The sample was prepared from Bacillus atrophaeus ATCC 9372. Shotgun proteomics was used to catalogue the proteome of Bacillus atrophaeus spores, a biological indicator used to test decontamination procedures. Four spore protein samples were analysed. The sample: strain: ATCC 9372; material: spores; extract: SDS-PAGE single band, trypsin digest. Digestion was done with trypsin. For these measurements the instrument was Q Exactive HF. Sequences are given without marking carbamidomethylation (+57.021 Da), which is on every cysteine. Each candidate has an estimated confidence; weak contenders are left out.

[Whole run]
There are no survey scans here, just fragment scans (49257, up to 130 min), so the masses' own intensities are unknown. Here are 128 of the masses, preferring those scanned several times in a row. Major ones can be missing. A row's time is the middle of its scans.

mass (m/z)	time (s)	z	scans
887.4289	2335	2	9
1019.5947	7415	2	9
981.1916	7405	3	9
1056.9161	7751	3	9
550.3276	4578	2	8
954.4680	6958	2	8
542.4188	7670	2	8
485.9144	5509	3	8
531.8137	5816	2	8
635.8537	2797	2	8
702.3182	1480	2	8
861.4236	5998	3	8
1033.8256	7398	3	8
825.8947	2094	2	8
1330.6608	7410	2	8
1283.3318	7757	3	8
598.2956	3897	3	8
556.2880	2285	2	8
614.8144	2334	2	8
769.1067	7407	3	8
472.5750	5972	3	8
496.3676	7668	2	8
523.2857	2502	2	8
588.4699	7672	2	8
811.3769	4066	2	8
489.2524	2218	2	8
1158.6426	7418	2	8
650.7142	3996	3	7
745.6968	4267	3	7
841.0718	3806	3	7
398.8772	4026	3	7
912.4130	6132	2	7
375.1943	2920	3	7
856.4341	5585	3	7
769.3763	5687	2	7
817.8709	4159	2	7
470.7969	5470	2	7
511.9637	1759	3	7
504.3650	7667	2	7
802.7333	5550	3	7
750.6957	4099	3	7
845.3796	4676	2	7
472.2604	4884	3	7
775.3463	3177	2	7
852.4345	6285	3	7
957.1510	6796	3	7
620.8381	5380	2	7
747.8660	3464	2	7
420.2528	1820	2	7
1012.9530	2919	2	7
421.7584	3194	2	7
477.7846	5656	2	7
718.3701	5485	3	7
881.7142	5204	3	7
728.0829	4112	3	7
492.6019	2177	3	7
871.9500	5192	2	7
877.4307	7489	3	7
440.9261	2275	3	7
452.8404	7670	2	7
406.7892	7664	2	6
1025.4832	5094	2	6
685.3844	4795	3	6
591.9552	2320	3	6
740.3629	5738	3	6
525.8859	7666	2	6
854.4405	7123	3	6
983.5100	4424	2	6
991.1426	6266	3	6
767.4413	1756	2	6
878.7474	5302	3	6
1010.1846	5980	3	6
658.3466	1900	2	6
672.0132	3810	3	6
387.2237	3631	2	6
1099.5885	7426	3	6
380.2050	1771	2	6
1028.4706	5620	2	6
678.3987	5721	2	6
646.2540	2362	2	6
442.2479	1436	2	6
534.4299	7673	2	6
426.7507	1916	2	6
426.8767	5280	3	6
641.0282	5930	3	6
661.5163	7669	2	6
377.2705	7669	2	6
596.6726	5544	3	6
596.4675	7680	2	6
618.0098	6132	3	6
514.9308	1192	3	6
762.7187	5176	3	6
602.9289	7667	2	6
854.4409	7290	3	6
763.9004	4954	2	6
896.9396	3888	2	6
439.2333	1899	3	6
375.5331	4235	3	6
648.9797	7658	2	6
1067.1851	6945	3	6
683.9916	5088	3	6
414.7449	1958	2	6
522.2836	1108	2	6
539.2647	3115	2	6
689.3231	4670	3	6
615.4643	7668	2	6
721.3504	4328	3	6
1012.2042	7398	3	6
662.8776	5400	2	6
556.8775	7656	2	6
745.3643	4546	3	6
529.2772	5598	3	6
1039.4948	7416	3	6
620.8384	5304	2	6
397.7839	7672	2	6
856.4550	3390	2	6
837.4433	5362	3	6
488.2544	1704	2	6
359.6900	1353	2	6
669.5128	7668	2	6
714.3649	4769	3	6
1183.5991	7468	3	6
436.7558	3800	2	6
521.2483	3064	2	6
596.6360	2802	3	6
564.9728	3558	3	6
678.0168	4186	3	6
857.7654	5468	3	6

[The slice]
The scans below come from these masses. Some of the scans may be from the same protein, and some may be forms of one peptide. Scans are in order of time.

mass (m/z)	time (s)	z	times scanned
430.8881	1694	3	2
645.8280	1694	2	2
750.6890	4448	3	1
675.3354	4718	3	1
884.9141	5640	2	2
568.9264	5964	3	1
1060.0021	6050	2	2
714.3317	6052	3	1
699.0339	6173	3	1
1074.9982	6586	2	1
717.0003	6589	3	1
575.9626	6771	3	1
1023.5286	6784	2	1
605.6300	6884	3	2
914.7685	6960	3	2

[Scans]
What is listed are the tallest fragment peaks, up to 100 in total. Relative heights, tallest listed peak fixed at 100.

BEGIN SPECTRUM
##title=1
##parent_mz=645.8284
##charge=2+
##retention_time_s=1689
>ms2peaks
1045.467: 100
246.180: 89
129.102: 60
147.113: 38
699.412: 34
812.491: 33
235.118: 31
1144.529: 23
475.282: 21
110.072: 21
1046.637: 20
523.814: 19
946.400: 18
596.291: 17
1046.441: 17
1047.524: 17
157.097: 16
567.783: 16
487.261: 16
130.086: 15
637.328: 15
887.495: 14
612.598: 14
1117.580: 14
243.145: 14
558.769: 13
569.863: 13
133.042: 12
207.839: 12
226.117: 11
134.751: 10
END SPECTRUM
Candidates:
#1 VGSCGAIREDVK (confidence 0.99)
Protein: Purine nucleoside phosphorylase DeoD-type (deoD, A0ABM5LY25)
Explained peaks:
m/z 1045.467: b10
m/z 246.180: y2
m/z 129.102: a2
m/z 147.113: y1
m/z 1144.529: b11
m/z 596.291: y11^2
m/z 1047.524: y9
m/z 157.097: b2
m/z 567.783: y10^2
m/z 130.086: y1-17
m/z 887.495: y8
m/z 558.769: y10-18^2
m/z 133.042: imm(C(cam))
m/z 226.117: b3-18

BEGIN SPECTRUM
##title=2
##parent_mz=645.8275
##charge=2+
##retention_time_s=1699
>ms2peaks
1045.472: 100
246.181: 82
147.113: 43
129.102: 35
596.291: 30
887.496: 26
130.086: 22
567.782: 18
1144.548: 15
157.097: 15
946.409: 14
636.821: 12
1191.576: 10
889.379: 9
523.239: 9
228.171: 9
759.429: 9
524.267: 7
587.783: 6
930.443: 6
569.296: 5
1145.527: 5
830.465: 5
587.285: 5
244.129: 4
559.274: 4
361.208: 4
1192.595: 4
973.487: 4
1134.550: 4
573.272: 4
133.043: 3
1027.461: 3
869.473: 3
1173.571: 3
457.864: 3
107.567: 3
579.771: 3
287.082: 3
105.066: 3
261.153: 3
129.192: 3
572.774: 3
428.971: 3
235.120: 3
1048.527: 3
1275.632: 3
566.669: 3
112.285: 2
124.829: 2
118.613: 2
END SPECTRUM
The same precursor as scan 1 and at about the same time. The peaks in common include that scan's b2, b10, b11, y1, y2, y8, y10^2 and y11^2.
Candidates:
#1 VGSCGAIREDVK (confidence 0.99)
Protein: Purine nucleoside phosphorylase DeoD-type (deoD, A0ABM5LY25)
Explained peaks:
m/z 1045.472: b10
m/z 246.181: y2
m/z 147.113: y1
m/z 129.102: a2
m/z 596.291: y11^2
m/z 887.496: y8
m/z 130.086: y1-17
m/z 567.782: y10^2
m/z 1144.548: b11
m/z 157.097: b2
m/z 636.821: precursor-18^2
m/z 1191.576: y11
m/z 523.239: b10^2
m/z 228.171: y2-18
m/z 759.429: y6
m/z 524.267: y9^2
m/z 587.783: y11-17^2
m/z 930.443: b9
m/z 830.465: y7
m/z 587.285: y11-18^2
m/z 244.129: b3
m/z 559.274: y10-17^2
m/z 361.208: y3
m/z 1134.550: y10
m/z 573.272: b11^2 isotope
m/z 133.043: imm(C(cam))
m/z 1027.461: b10-18
m/z 1173.571: y11-18
m/z 572.774: b11^2

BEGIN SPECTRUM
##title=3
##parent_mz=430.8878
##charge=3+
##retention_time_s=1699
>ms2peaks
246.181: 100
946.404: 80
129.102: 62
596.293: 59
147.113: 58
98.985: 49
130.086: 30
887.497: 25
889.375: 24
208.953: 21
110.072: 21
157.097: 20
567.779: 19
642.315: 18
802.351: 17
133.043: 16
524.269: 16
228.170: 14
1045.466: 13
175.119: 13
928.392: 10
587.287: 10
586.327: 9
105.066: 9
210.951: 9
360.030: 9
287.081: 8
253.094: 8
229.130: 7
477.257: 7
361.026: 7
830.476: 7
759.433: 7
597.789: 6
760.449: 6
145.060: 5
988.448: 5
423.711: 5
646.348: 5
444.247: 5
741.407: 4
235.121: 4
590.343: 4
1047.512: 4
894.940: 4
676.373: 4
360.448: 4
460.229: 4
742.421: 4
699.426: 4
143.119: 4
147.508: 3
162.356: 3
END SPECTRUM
The same neutral mass as scan 1, at another charge and at about the same time. Recurring here: scan 1's b2, b10, y1, y2, y8, y9, y10^2 and y11^2.
Candidates:
#1 VGSCGAIREDVK (confidence 0.99)
Protein: Purine nucleoside phosphorylase DeoD-type (deoD, A0ABM5LY25)
Explained peaks:
m/z 246.181: y2
m/z 129.102: a2
m/z 596.293: y11^2
m/z 147.113: y1
m/z 130.086: y1-17
m/z 887.497: y8
m/z 157.097: b2
m/z 567.779: y10^2
m/z 133.043: imm(C(cam))
m/z 524.269: y9^2
m/z 228.170: y2-18
m/z 1045.466: b10
m/z 587.287: y11-18^2
m/z 830.476: y7
m/z 759.433: y6
m/z 145.060: int(GS)
m/z 646.348: y5
m/z 444.247: y8^2
m/z 1047.512: y9
m/z 742.421: y6-17

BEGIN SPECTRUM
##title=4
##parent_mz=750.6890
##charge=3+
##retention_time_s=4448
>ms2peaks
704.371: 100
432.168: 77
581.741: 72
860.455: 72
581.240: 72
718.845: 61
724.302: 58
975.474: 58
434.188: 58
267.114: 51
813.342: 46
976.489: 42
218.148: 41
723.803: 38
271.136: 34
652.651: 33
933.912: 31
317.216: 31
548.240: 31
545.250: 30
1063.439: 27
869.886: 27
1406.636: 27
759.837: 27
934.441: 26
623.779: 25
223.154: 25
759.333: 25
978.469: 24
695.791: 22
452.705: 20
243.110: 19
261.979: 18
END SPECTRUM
Candidates: unassigned

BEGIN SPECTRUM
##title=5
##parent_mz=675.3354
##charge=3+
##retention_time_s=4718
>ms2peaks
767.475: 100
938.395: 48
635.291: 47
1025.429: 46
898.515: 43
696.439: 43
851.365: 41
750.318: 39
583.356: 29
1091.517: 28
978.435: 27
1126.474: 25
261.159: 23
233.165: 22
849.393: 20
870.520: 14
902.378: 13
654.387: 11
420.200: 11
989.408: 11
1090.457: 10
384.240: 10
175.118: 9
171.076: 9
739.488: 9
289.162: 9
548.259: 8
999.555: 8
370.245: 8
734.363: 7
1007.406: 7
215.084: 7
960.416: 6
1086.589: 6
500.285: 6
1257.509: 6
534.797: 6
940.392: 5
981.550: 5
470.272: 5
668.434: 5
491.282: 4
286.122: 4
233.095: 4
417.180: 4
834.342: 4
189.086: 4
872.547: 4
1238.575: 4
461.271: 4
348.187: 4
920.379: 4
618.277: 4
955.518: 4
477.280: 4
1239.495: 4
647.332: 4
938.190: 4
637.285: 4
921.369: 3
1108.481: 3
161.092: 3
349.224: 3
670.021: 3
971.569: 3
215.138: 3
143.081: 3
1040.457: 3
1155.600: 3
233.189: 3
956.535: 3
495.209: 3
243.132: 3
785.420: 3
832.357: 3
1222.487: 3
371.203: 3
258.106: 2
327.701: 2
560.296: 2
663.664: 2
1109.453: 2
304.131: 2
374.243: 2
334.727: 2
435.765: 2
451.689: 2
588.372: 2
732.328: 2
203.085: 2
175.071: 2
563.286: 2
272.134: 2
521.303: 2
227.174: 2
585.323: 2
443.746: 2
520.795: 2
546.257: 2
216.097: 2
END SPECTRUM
Candidates:
#1 VRDVILAMTSSTDSQMNR (confidence 0.99)
Protein: Purine nucleoside phosphorylase DeoD-type (deoD, A0ABM5LY25)
Explained peaks:
m/z 767.475: b7
m/z 938.395: y8
m/z 635.291: y5
m/z 1025.429: y9
m/z 898.515: b8
m/z 696.439: b6
m/z 851.365: y7
m/z 750.318: y6
m/z 583.356: b5
m/z 1126.474: y10
m/z 870.520: a8
m/z 420.200: y3
m/z 384.240: b7^2
m/z 175.118: y1
m/z 171.076: int(TS-18)
m/z 289.162: y2
m/z 548.259: y4
m/z 999.555: b9
m/z 215.084: int(MT-18)
m/z 1086.589: b10
m/z 500.285: b9^2
m/z 1257.509: y11
m/z 534.797: b10-18^2
m/z 981.550: b9-18
m/z 470.272: b4
m/z 491.282: b9-18^2
m/z 286.122: int(AMT-18)
m/z 233.095: int(MT)
m/z 417.180: y7-18^2
m/z 834.342: y7-17
m/z 189.086: int(TS)
m/z 920.379: y8-18
m/z 1239.495: y11-18
m/z 921.369: y8-17
m/z 161.092: int(TS-28)
m/z 971.569: a9
m/z 371.203: b3
m/z 1109.453: y10-17
m/z 304.131: int(AMT)
m/z 203.085: int(AM)
m/z 175.071: int(SS)
m/z 272.134: y2-17
m/z 227.174: int(IL)
m/z 216.097: int(SQ)

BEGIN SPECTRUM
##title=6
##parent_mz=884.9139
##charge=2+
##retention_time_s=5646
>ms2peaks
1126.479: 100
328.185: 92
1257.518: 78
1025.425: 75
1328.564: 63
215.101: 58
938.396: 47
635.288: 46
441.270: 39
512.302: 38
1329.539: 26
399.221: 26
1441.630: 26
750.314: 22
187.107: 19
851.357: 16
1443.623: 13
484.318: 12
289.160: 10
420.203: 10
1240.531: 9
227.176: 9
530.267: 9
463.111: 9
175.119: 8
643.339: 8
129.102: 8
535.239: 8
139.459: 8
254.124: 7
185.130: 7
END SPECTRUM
Relative to scan 5, the neutral mass is about 255.17 Da lighter. Recurring here: that scan's y3, y5, y6, y7, y8, y9, y10 and y11. Moved by the same mass: that scan's b4 to 215.101 (b2 here), b5 to 328.185 (b3 here), b6 to 441.270 (b4 here), b7 to 512.302 (b5 here), b8 to 643.339 (b6 here).
Candidates:
#1 DVILAMTSSTDSQMNR (confidence 0.99)
Protein: Purine nucleoside phosphorylase DeoD-type (deoD, A0ABM5LY25)
Explained peaks:
m/z 1126.479: y10
m/z 328.185: b3
m/z 1257.518: y11
m/z 1025.425: y9
m/z 1328.564: y12
m/z 215.101: b2
m/z 938.396: y8
m/z 635.288: y5
m/z 441.270: b4
m/z 512.302: b5
m/z 1441.630: y13
m/z 750.314: y6
m/z 187.107: a2
m/z 851.357: y7
m/z 289.160: y2
m/z 420.203: y3
m/z 227.176: int(IL)
m/z 175.119: y1
m/z 643.339: b6

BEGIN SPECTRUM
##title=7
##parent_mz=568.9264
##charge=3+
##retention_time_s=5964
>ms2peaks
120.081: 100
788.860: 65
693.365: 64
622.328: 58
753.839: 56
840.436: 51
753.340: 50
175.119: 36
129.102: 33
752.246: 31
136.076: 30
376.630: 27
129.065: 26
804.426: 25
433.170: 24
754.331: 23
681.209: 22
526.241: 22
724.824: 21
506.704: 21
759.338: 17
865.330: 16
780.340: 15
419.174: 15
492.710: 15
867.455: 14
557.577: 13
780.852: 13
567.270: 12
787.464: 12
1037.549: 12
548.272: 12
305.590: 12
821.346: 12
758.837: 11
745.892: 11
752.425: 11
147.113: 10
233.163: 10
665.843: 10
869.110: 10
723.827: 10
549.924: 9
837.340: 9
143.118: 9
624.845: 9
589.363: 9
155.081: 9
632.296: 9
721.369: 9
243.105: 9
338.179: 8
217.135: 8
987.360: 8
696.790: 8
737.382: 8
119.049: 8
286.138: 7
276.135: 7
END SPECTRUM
Candidates:
#1 DVADM(+15.99)M(+15.99)GISQSYISR (confidence 0.80)
#2 something else (confidence 0.20)
Protein: RNA polymerase sigma factor (BATR1942_05455, A0ABM5LW18), if the peptide is right
Explained peaks:
m/z 840.436: y7
m/z 175.119: y1
m/z 752.246: b7
m/z 136.076: imm(Y)
m/z 865.330: b8
m/z 837.340: a8
m/z 286.138: b3

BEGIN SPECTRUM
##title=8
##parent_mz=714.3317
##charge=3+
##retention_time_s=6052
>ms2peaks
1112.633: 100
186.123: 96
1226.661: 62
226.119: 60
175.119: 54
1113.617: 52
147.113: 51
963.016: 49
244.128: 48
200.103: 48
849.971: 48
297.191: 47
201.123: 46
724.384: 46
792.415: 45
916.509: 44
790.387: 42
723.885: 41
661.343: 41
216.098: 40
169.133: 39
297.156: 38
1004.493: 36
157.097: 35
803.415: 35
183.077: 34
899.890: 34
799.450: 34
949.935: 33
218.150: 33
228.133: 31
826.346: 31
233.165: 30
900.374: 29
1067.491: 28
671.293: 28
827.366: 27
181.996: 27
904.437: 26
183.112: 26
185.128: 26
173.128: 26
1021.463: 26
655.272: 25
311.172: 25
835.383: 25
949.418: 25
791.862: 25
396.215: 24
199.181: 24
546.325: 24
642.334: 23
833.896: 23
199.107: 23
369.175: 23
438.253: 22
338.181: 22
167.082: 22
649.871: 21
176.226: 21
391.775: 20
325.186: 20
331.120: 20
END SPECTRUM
Candidates:
#1 VGSVFTADQFYNEDSQIAK with a sodium ion in place of a proton (+21.982 Da); the site is not settled (confidence 0.90)
Protein: Purine nucleoside phosphorylase DeoD-type (deoD, A0ABM5LY25)
Explained peaks:
m/z 226.119: b3-18
m/z 147.113: y1
m/z 244.128: b3
m/z 201.123: y2-17
m/z 790.387: y7
m/z 661.343: y6
m/z 157.097: b2
m/z 899.890: y15^2
m/z 218.150: y2
m/z 1067.491: y9
m/z 904.437: y8
m/z 1021.463: y18^2
m/z 949.418: y16^2
m/z 546.325: y5
m/z 325.186: b4-18

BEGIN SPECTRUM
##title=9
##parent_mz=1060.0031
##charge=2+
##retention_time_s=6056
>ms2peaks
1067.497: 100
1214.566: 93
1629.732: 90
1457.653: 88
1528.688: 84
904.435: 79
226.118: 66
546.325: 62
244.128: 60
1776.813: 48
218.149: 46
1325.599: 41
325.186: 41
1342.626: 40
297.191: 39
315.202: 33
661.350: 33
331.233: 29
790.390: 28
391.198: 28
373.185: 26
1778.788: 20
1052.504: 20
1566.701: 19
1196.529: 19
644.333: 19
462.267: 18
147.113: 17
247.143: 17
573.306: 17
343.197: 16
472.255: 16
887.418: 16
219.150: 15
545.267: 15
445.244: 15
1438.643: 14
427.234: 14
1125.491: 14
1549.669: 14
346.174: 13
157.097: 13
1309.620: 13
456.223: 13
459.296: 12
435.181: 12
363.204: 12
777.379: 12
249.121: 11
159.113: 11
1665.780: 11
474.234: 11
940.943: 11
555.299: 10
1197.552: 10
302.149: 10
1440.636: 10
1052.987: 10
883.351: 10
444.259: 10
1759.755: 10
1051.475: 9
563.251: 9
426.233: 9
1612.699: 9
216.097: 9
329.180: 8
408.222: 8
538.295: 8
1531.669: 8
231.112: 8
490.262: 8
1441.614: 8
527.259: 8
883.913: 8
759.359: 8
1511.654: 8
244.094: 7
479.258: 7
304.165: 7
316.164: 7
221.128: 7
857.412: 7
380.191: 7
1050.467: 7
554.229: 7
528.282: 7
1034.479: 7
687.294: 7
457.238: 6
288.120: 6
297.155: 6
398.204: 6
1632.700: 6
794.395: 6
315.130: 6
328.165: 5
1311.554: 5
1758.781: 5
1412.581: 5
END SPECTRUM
Against scan 8, this peptide measures about 21.98 Da lighter. Shared peaks include that scan's b3, y1, y2, y5, y6, y7, y8 and y9.
Candidates:
#1 VGSVFTADQFYNEDSQIAK (confidence 0.99)
Protein: Purine nucleoside phosphorylase DeoD-type (deoD, A0ABM5LY25)
Explained peaks:
m/z 1067.497: y9
m/z 1214.566: y10
m/z 1629.732: y14
m/z 1457.653: y12
m/z 1528.688: y13
m/z 904.435: y8
m/z 226.118: b3-18
m/z 546.325: y5
m/z 244.128: b3
m/z 1776.813: y15
m/z 218.149: y2
m/z 1325.599: y11-17
m/z 325.186: b4-18
m/z 1342.626: y11
m/z 315.202: a4
m/z 661.350: y6
m/z 331.233: y3
m/z 790.390: y7
m/z 391.198: int(GSVF)
m/z 1052.504: b10
m/z 644.333: b7-18
m/z 462.267: a5
m/z 147.113: y1
m/z 247.143: int(VF)
m/z 573.306: b6-18
m/z 343.197: b4
m/z 472.255: b5-18
m/z 887.418: b9-18
m/z 219.150: int(VF-28)
m/z 157.097: b2
m/z 459.296: y4
m/z 777.379: b8
m/z 249.121: int(FT)
m/z 1197.552: b11-18
m/z 1440.636: b13-18
m/z 1612.699: y14-17
m/z 216.097: int(SQ)
m/z 329.180: int(SQI)
m/z 231.112: int(FT-18)
m/z 490.262: b5
m/z 1441.614: b13-17
m/z 759.359: b8-18
m/z 1511.654: y13-17
m/z 244.094: int(DQ)
m/z 221.128: int(FT-28)
m/z 1050.467: y9-17
m/z 288.120: int(TAD)
m/z 315.130: int(ADQ)
m/z 1758.781: y15-18

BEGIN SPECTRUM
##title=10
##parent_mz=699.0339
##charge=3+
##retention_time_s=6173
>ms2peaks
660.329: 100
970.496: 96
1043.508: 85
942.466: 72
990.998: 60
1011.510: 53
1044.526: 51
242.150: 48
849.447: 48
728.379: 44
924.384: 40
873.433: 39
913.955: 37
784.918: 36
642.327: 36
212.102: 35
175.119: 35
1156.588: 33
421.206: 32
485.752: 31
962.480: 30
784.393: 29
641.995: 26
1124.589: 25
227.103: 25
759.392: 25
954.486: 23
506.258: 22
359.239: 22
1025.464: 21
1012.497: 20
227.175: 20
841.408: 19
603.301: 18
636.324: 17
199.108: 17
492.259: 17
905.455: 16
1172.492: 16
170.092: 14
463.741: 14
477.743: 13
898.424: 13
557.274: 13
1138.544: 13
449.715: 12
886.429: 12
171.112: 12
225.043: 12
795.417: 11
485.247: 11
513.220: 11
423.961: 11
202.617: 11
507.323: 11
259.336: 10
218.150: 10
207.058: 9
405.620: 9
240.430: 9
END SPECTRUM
Candidates: none found

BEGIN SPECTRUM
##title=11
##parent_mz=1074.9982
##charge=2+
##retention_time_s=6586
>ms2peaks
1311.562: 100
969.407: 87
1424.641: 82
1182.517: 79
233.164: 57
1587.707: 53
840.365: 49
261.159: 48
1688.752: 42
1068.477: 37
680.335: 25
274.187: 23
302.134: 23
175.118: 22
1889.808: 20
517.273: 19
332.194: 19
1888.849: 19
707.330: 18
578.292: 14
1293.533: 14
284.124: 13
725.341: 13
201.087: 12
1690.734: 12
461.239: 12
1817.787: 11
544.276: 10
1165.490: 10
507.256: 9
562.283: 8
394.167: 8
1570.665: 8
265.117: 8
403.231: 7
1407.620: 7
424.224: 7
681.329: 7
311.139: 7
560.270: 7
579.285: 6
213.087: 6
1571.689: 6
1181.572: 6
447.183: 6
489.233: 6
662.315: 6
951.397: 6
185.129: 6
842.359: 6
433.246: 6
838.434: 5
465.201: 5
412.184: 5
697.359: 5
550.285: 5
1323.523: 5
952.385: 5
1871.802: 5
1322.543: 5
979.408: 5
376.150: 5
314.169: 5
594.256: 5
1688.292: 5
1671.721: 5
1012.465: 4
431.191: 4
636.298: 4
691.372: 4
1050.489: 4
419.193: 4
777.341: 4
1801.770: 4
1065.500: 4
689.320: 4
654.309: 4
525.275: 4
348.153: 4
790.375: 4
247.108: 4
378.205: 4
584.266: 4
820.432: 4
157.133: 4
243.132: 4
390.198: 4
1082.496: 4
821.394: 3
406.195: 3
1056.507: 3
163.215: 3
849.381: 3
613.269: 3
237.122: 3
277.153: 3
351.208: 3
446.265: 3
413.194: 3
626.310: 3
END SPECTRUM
Candidates:
#1 FIAETYLENVECYNEVR (confidence 0.99)
Protein: Purine nucleoside phosphorylase DeoD-type (deoD, A0ABM5LY25)
Explained peaks:
m/z 1311.562: y10
m/z 969.407: y7
m/z 1424.641: y11
m/z 1182.517: y9
m/z 233.164: a2
m/z 1587.707: y12
m/z 840.365: y6
m/z 261.159: b2
m/z 1688.752: y13
m/z 1068.477: y8
m/z 680.335: y5
m/z 274.187: y2
m/z 302.134: int(AET)
m/z 175.118: y1
m/z 517.273: y4
m/z 332.194: b3
m/z 1888.849: y15
m/z 707.330: b6-18
m/z 1293.533: y10-18
m/z 284.124: int(AET-18)
m/z 725.341: b6
m/z 201.087: int(AE)
m/z 461.239: b4
m/z 1817.787: y14
m/z 544.276: b5-18
m/z 1165.490: y9-17
m/z 562.283: b5
m/z 1570.665: y12-17
m/z 265.117: int(TY)
m/z 403.231: y3
m/z 1407.620: y11-17
m/z 662.315: y5-18
m/z 951.397: y7-18
m/z 185.129: int(IA)
m/z 433.246: a4
m/z 838.434: b7
m/z 952.385: y7-17
m/z 1871.802: y15-17
m/z 314.169: int(IAE)
m/z 1671.721: y13-17
m/z 247.108: int(TY-18)
m/z 820.432: b7-18
m/z 157.133: int(IA-28)
m/z 243.132: int(LE)
m/z 406.195: int(YLE)
m/z 237.122: int(TY-28)
m/z 277.153: int(YL)

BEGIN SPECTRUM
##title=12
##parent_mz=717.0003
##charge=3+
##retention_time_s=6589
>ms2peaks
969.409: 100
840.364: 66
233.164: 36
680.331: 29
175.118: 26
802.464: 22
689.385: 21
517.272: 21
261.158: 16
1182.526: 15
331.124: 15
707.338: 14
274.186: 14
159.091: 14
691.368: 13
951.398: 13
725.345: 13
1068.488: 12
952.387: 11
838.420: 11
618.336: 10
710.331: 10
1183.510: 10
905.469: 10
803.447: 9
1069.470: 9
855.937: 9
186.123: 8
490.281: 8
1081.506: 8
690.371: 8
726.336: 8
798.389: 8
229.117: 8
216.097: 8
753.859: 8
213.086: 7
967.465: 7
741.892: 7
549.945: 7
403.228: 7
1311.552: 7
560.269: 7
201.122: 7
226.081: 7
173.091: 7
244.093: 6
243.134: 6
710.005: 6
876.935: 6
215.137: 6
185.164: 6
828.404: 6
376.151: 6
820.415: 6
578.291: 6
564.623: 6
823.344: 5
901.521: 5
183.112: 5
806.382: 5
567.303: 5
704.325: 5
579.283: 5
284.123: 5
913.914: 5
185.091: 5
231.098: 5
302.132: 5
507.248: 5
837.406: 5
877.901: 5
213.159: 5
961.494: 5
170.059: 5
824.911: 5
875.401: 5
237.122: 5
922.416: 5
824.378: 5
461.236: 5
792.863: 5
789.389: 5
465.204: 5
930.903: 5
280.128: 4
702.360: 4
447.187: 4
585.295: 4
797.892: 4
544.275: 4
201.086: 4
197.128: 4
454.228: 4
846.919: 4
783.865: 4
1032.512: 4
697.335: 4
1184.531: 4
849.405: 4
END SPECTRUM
The same neutral mass as scan 11, at another charge and at about the same time. Recurring here: that scan's y3, y4, y5, y6, y7, y8, y9 and y10.
Candidates:
#1 FIAETYLENVECYNEVR (confidence 0.99)
Protein: Purine nucleoside phosphorylase DeoD-type (deoD, A0ABM5LY25)
Explained peaks:
m/z 969.409: y7
m/z 840.364: y6
m/z 233.164: a2
m/z 680.331: y5
m/z 175.118: y1
m/z 517.272: y4
m/z 261.158: b2
m/z 1182.526: y9
m/z 707.338: b6-18
m/z 274.186: y2
m/z 951.398: y7-18
m/z 725.345: b6
m/z 1068.488: y8
m/z 952.387: y7-17
m/z 838.420: b7
m/z 1081.506: b9
m/z 229.117: int(VE)
m/z 216.097: int(EN-28)
m/z 213.086: int(ET-18)
m/z 967.465: b8
m/z 403.228: y3
m/z 1311.552: y10
m/z 201.122: int(VE-28)
m/z 226.081: int(EN-18)
m/z 173.091: int(AE-28)
m/z 244.093: int(EN)
m/z 243.134: int(LE)
m/z 215.137: int(LE-28)
m/z 820.415: b7-18
m/z 823.344: y6-17
m/z 284.123: int(AET-18)
m/z 231.098: int(ET)
m/z 302.132: int(AET)
m/z 461.236: b4
m/z 544.275: b5-18
m/z 201.086: int(AE)

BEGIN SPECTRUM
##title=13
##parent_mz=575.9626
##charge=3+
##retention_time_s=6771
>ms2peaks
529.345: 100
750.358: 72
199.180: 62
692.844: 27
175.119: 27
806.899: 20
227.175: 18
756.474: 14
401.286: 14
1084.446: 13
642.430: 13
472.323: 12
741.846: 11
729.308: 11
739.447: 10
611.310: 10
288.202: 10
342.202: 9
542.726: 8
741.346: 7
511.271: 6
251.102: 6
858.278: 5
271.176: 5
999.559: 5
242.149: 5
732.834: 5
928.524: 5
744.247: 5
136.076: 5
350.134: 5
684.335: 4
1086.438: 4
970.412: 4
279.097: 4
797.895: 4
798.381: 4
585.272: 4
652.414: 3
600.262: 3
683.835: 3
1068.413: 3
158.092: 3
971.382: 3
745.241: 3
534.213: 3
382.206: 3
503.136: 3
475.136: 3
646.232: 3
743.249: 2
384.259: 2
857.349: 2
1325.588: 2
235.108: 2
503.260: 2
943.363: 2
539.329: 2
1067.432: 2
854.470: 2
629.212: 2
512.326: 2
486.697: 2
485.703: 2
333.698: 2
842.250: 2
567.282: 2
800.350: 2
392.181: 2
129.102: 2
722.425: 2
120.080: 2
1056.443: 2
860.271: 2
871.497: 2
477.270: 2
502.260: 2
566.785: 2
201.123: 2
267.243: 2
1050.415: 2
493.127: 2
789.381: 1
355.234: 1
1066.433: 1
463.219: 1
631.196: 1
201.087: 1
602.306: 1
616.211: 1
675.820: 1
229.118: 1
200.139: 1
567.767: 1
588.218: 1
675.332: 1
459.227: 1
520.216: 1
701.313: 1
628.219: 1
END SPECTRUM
Candidates: no reliable match

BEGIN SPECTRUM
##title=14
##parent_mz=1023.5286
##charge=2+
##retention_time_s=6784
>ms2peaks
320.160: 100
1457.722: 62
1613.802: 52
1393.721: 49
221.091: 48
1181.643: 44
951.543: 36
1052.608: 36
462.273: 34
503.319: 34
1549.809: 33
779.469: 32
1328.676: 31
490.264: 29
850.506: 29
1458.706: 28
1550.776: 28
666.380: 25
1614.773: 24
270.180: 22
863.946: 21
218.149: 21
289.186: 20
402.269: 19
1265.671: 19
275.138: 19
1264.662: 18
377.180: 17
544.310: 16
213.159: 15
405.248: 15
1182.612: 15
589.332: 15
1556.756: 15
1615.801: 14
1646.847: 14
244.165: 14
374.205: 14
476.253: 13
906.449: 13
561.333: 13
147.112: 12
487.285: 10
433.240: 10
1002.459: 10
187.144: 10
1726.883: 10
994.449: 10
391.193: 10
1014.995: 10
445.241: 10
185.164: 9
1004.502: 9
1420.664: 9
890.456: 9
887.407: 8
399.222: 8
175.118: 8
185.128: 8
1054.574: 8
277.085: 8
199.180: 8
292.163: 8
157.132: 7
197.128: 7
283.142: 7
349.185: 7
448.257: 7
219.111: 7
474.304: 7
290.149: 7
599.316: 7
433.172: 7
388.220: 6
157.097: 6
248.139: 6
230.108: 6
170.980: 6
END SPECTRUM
Candidates:
#1 YGVLGVEM(+15.99)ETTALYTLAAK (confidence 0.99)
Protein: Purine nucleoside phosphorylase DeoD-type (deoD, A0ABM5LY25)
Explained peaks:
m/z 320.160: b3
m/z 1457.722: y13
m/z 1613.802: y15
m/z 1393.721: y13-64
m/z 221.091: b2
m/z 1181.643: y11
m/z 951.543: y9
m/z 1052.608: y10
m/z 462.273: a5
m/z 503.319: y5
m/z 1549.809: y15-64
m/z 779.469: y7
m/z 1328.676: y12
m/z 490.264: b5
m/z 850.506: y8
m/z 666.380: y6
m/z 270.180: int(GVL)
m/z 863.946: y16^2
m/z 218.149: y2
m/z 289.186: y3
m/z 402.269: y4
m/z 213.159: int(VL)
m/z 405.248: a4
m/z 589.332: b6
m/z 147.112: y1
m/z 433.240: b4
m/z 1726.883: y16
m/z 994.449: b9
m/z 1014.995: precursor-17^2
m/z 185.164: int(VL-28)
m/z 399.222: int(LGVE)
m/z 185.128: int(AL)
m/z 277.085: int(EM(+15.99))
m/z 292.163: a3
m/z 157.132: int(AL-28)
m/z 433.172: int(GVEM(+15.99))
m/z 157.097: int(GV)

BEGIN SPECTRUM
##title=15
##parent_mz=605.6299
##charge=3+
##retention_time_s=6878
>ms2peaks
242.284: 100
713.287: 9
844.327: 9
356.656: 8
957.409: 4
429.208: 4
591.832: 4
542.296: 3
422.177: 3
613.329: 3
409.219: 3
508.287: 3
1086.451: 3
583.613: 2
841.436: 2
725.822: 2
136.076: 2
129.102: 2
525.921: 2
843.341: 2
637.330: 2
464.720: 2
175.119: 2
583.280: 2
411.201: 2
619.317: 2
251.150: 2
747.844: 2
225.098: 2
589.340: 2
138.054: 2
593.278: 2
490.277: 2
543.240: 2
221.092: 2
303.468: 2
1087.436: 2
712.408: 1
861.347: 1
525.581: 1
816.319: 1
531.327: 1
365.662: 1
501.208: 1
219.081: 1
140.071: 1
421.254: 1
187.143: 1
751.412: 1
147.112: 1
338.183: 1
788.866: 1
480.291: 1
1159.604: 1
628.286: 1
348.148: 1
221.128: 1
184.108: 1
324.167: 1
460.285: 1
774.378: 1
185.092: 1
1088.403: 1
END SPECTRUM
Candidates:
#1 QTTFHDMIEVALHSVS (confidence 0.90)
Protein: Purine nucleoside phosphorylase DeoD-type (deoD, A0ABM5LY25)
Explained peaks:
m/z 713.287: b6-17
m/z 844.327: b7-17
m/z 356.656: b6-18^2
m/z 957.409: b8-17
m/z 429.208: y4
m/z 542.296: y5
m/z 422.177: b7-18^2
m/z 613.329: y6
m/z 409.219: int(ALHS)
m/z 1086.451: b9-17
m/z 841.436: y8
m/z 843.341: b7-18
m/z 411.201: y4-18
m/z 543.240: b9-18^2
m/z 712.408: y7
m/z 861.347: b7
m/z 365.662: b6^2
m/z 501.208: int(TFHD)
m/z 421.254: int(VALH)
m/z 338.183: int(LHS)
m/z 628.286: b11-18^2
m/z 324.167: int(HSV)

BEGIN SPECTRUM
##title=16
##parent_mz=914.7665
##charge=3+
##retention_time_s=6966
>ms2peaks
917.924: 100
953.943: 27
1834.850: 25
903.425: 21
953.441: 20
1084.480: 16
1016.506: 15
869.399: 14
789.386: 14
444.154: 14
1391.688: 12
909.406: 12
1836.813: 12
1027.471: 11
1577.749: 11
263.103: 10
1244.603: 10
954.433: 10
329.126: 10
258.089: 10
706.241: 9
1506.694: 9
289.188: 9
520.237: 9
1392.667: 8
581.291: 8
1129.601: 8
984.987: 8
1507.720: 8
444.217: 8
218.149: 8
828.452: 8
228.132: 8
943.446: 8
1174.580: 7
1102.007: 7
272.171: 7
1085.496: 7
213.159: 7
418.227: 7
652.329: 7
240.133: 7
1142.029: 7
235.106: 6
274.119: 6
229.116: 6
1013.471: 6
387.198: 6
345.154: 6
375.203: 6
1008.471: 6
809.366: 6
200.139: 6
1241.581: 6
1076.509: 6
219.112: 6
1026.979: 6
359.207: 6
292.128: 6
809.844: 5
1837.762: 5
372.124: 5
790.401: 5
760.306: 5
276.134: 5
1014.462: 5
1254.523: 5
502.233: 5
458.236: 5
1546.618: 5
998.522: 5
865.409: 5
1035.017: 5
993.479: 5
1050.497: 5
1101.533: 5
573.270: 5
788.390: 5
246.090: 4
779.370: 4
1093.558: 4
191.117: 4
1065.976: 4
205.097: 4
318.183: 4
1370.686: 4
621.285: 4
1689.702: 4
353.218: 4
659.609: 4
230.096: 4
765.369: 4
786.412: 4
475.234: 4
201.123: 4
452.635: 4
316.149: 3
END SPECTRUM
Candidates:
#1 VAFGSIDFAPCADFDLLNHAYEAAK (confidence 0.99)
Protein: Purine nucleoside phosphorylase DeoD-type (deoD, A0ABM5LY25)
Explained peaks:
m/z 917.924: y16^2
m/z 953.943: y17^2 isotope
m/z 1834.850: y16
m/z 903.425: y8
m/z 953.441: y17^2
m/z 1084.480: y19^2
m/z 1016.506: y9
m/z 869.399: y15^2
m/z 789.386: y7
m/z 444.154: int(PCAD)
m/z 1391.688: y12
m/z 909.406: y16-17^2
m/z 1577.749: y14
m/z 263.103: int(DF)
m/z 1244.603: y11
m/z 329.126: int(APC)
m/z 258.089: int(PC)
m/z 1506.694: y13
m/z 289.188: y3
m/z 581.291: y5
m/z 1129.601: y10
m/z 444.217: b5-18
m/z 218.149: y2
m/z 228.132: int(LN)
m/z 418.227: y4
m/z 652.329: y6
m/z 235.106: int(AY)
m/z 274.119: int(FGS-18)
m/z 229.116: int(ID)
m/z 375.203: b4
m/z 200.139: y2-18
m/z 219.112: int(AF)
m/z 1026.979: y18^2
m/z 292.128: int(FGS)
m/z 276.134: int(AFG)
m/z 998.522: y9-18
m/z 191.117: int(AF-28)
m/z 205.097: int(FG)
m/z 318.183: b3
m/z 230.096: int(PC-28)
m/z 201.123: y2-17
m/z 316.149: int(SID)

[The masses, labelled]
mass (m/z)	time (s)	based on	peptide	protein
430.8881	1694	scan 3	VGSCGAIREDVK	deoD
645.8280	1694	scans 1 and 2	VGSCGAIREDVK	deoD
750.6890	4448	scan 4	unassigned	-
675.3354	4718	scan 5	VRDVILAMTSSTDSQMNR	deoD
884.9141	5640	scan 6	DVILAMTSSTDSQMNR	deoD
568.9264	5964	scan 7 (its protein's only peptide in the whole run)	DVADM(+15.99)M(+15.99)GISQSYISR (uncertain)	RNA polymerase sigma factor (A0ABM5LW18), if the peptide is right (rests on one peptide)
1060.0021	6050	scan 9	VGSVFTADQFYNEDSQIAK	deoD
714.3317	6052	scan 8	VGSVFTADQFYNEDSQIAK and a sodium ion in place of a proton (+21.982 Da), position not fixed by the fragments	deoD
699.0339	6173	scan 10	unassigned	-
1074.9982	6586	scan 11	FIAETYLENVECYNEVR	deoD
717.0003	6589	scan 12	FIAETYLENVECYNEVR	deoD
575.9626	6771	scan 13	unassigned	-
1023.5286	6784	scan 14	YGVLGVEM(+15.99)ETTALYTLAAK	deoD
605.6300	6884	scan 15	QTTFHDMIEVALHSVS	deoD
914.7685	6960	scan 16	VAFGSIDFAPCADFDLLNHAYEAAK	deoD

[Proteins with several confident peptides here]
- Scans 1, 2, 3, 5, 6, 8, 9, 11, 12, 14, 15 and 16: 8 peptides of Purine nucleoside phosphorylase DeoD-type (deoD, A0ABM5LY25). These scans cover residues 27-43, 88-142, 150-168, 172-190 and 217-232 of its 232 residues.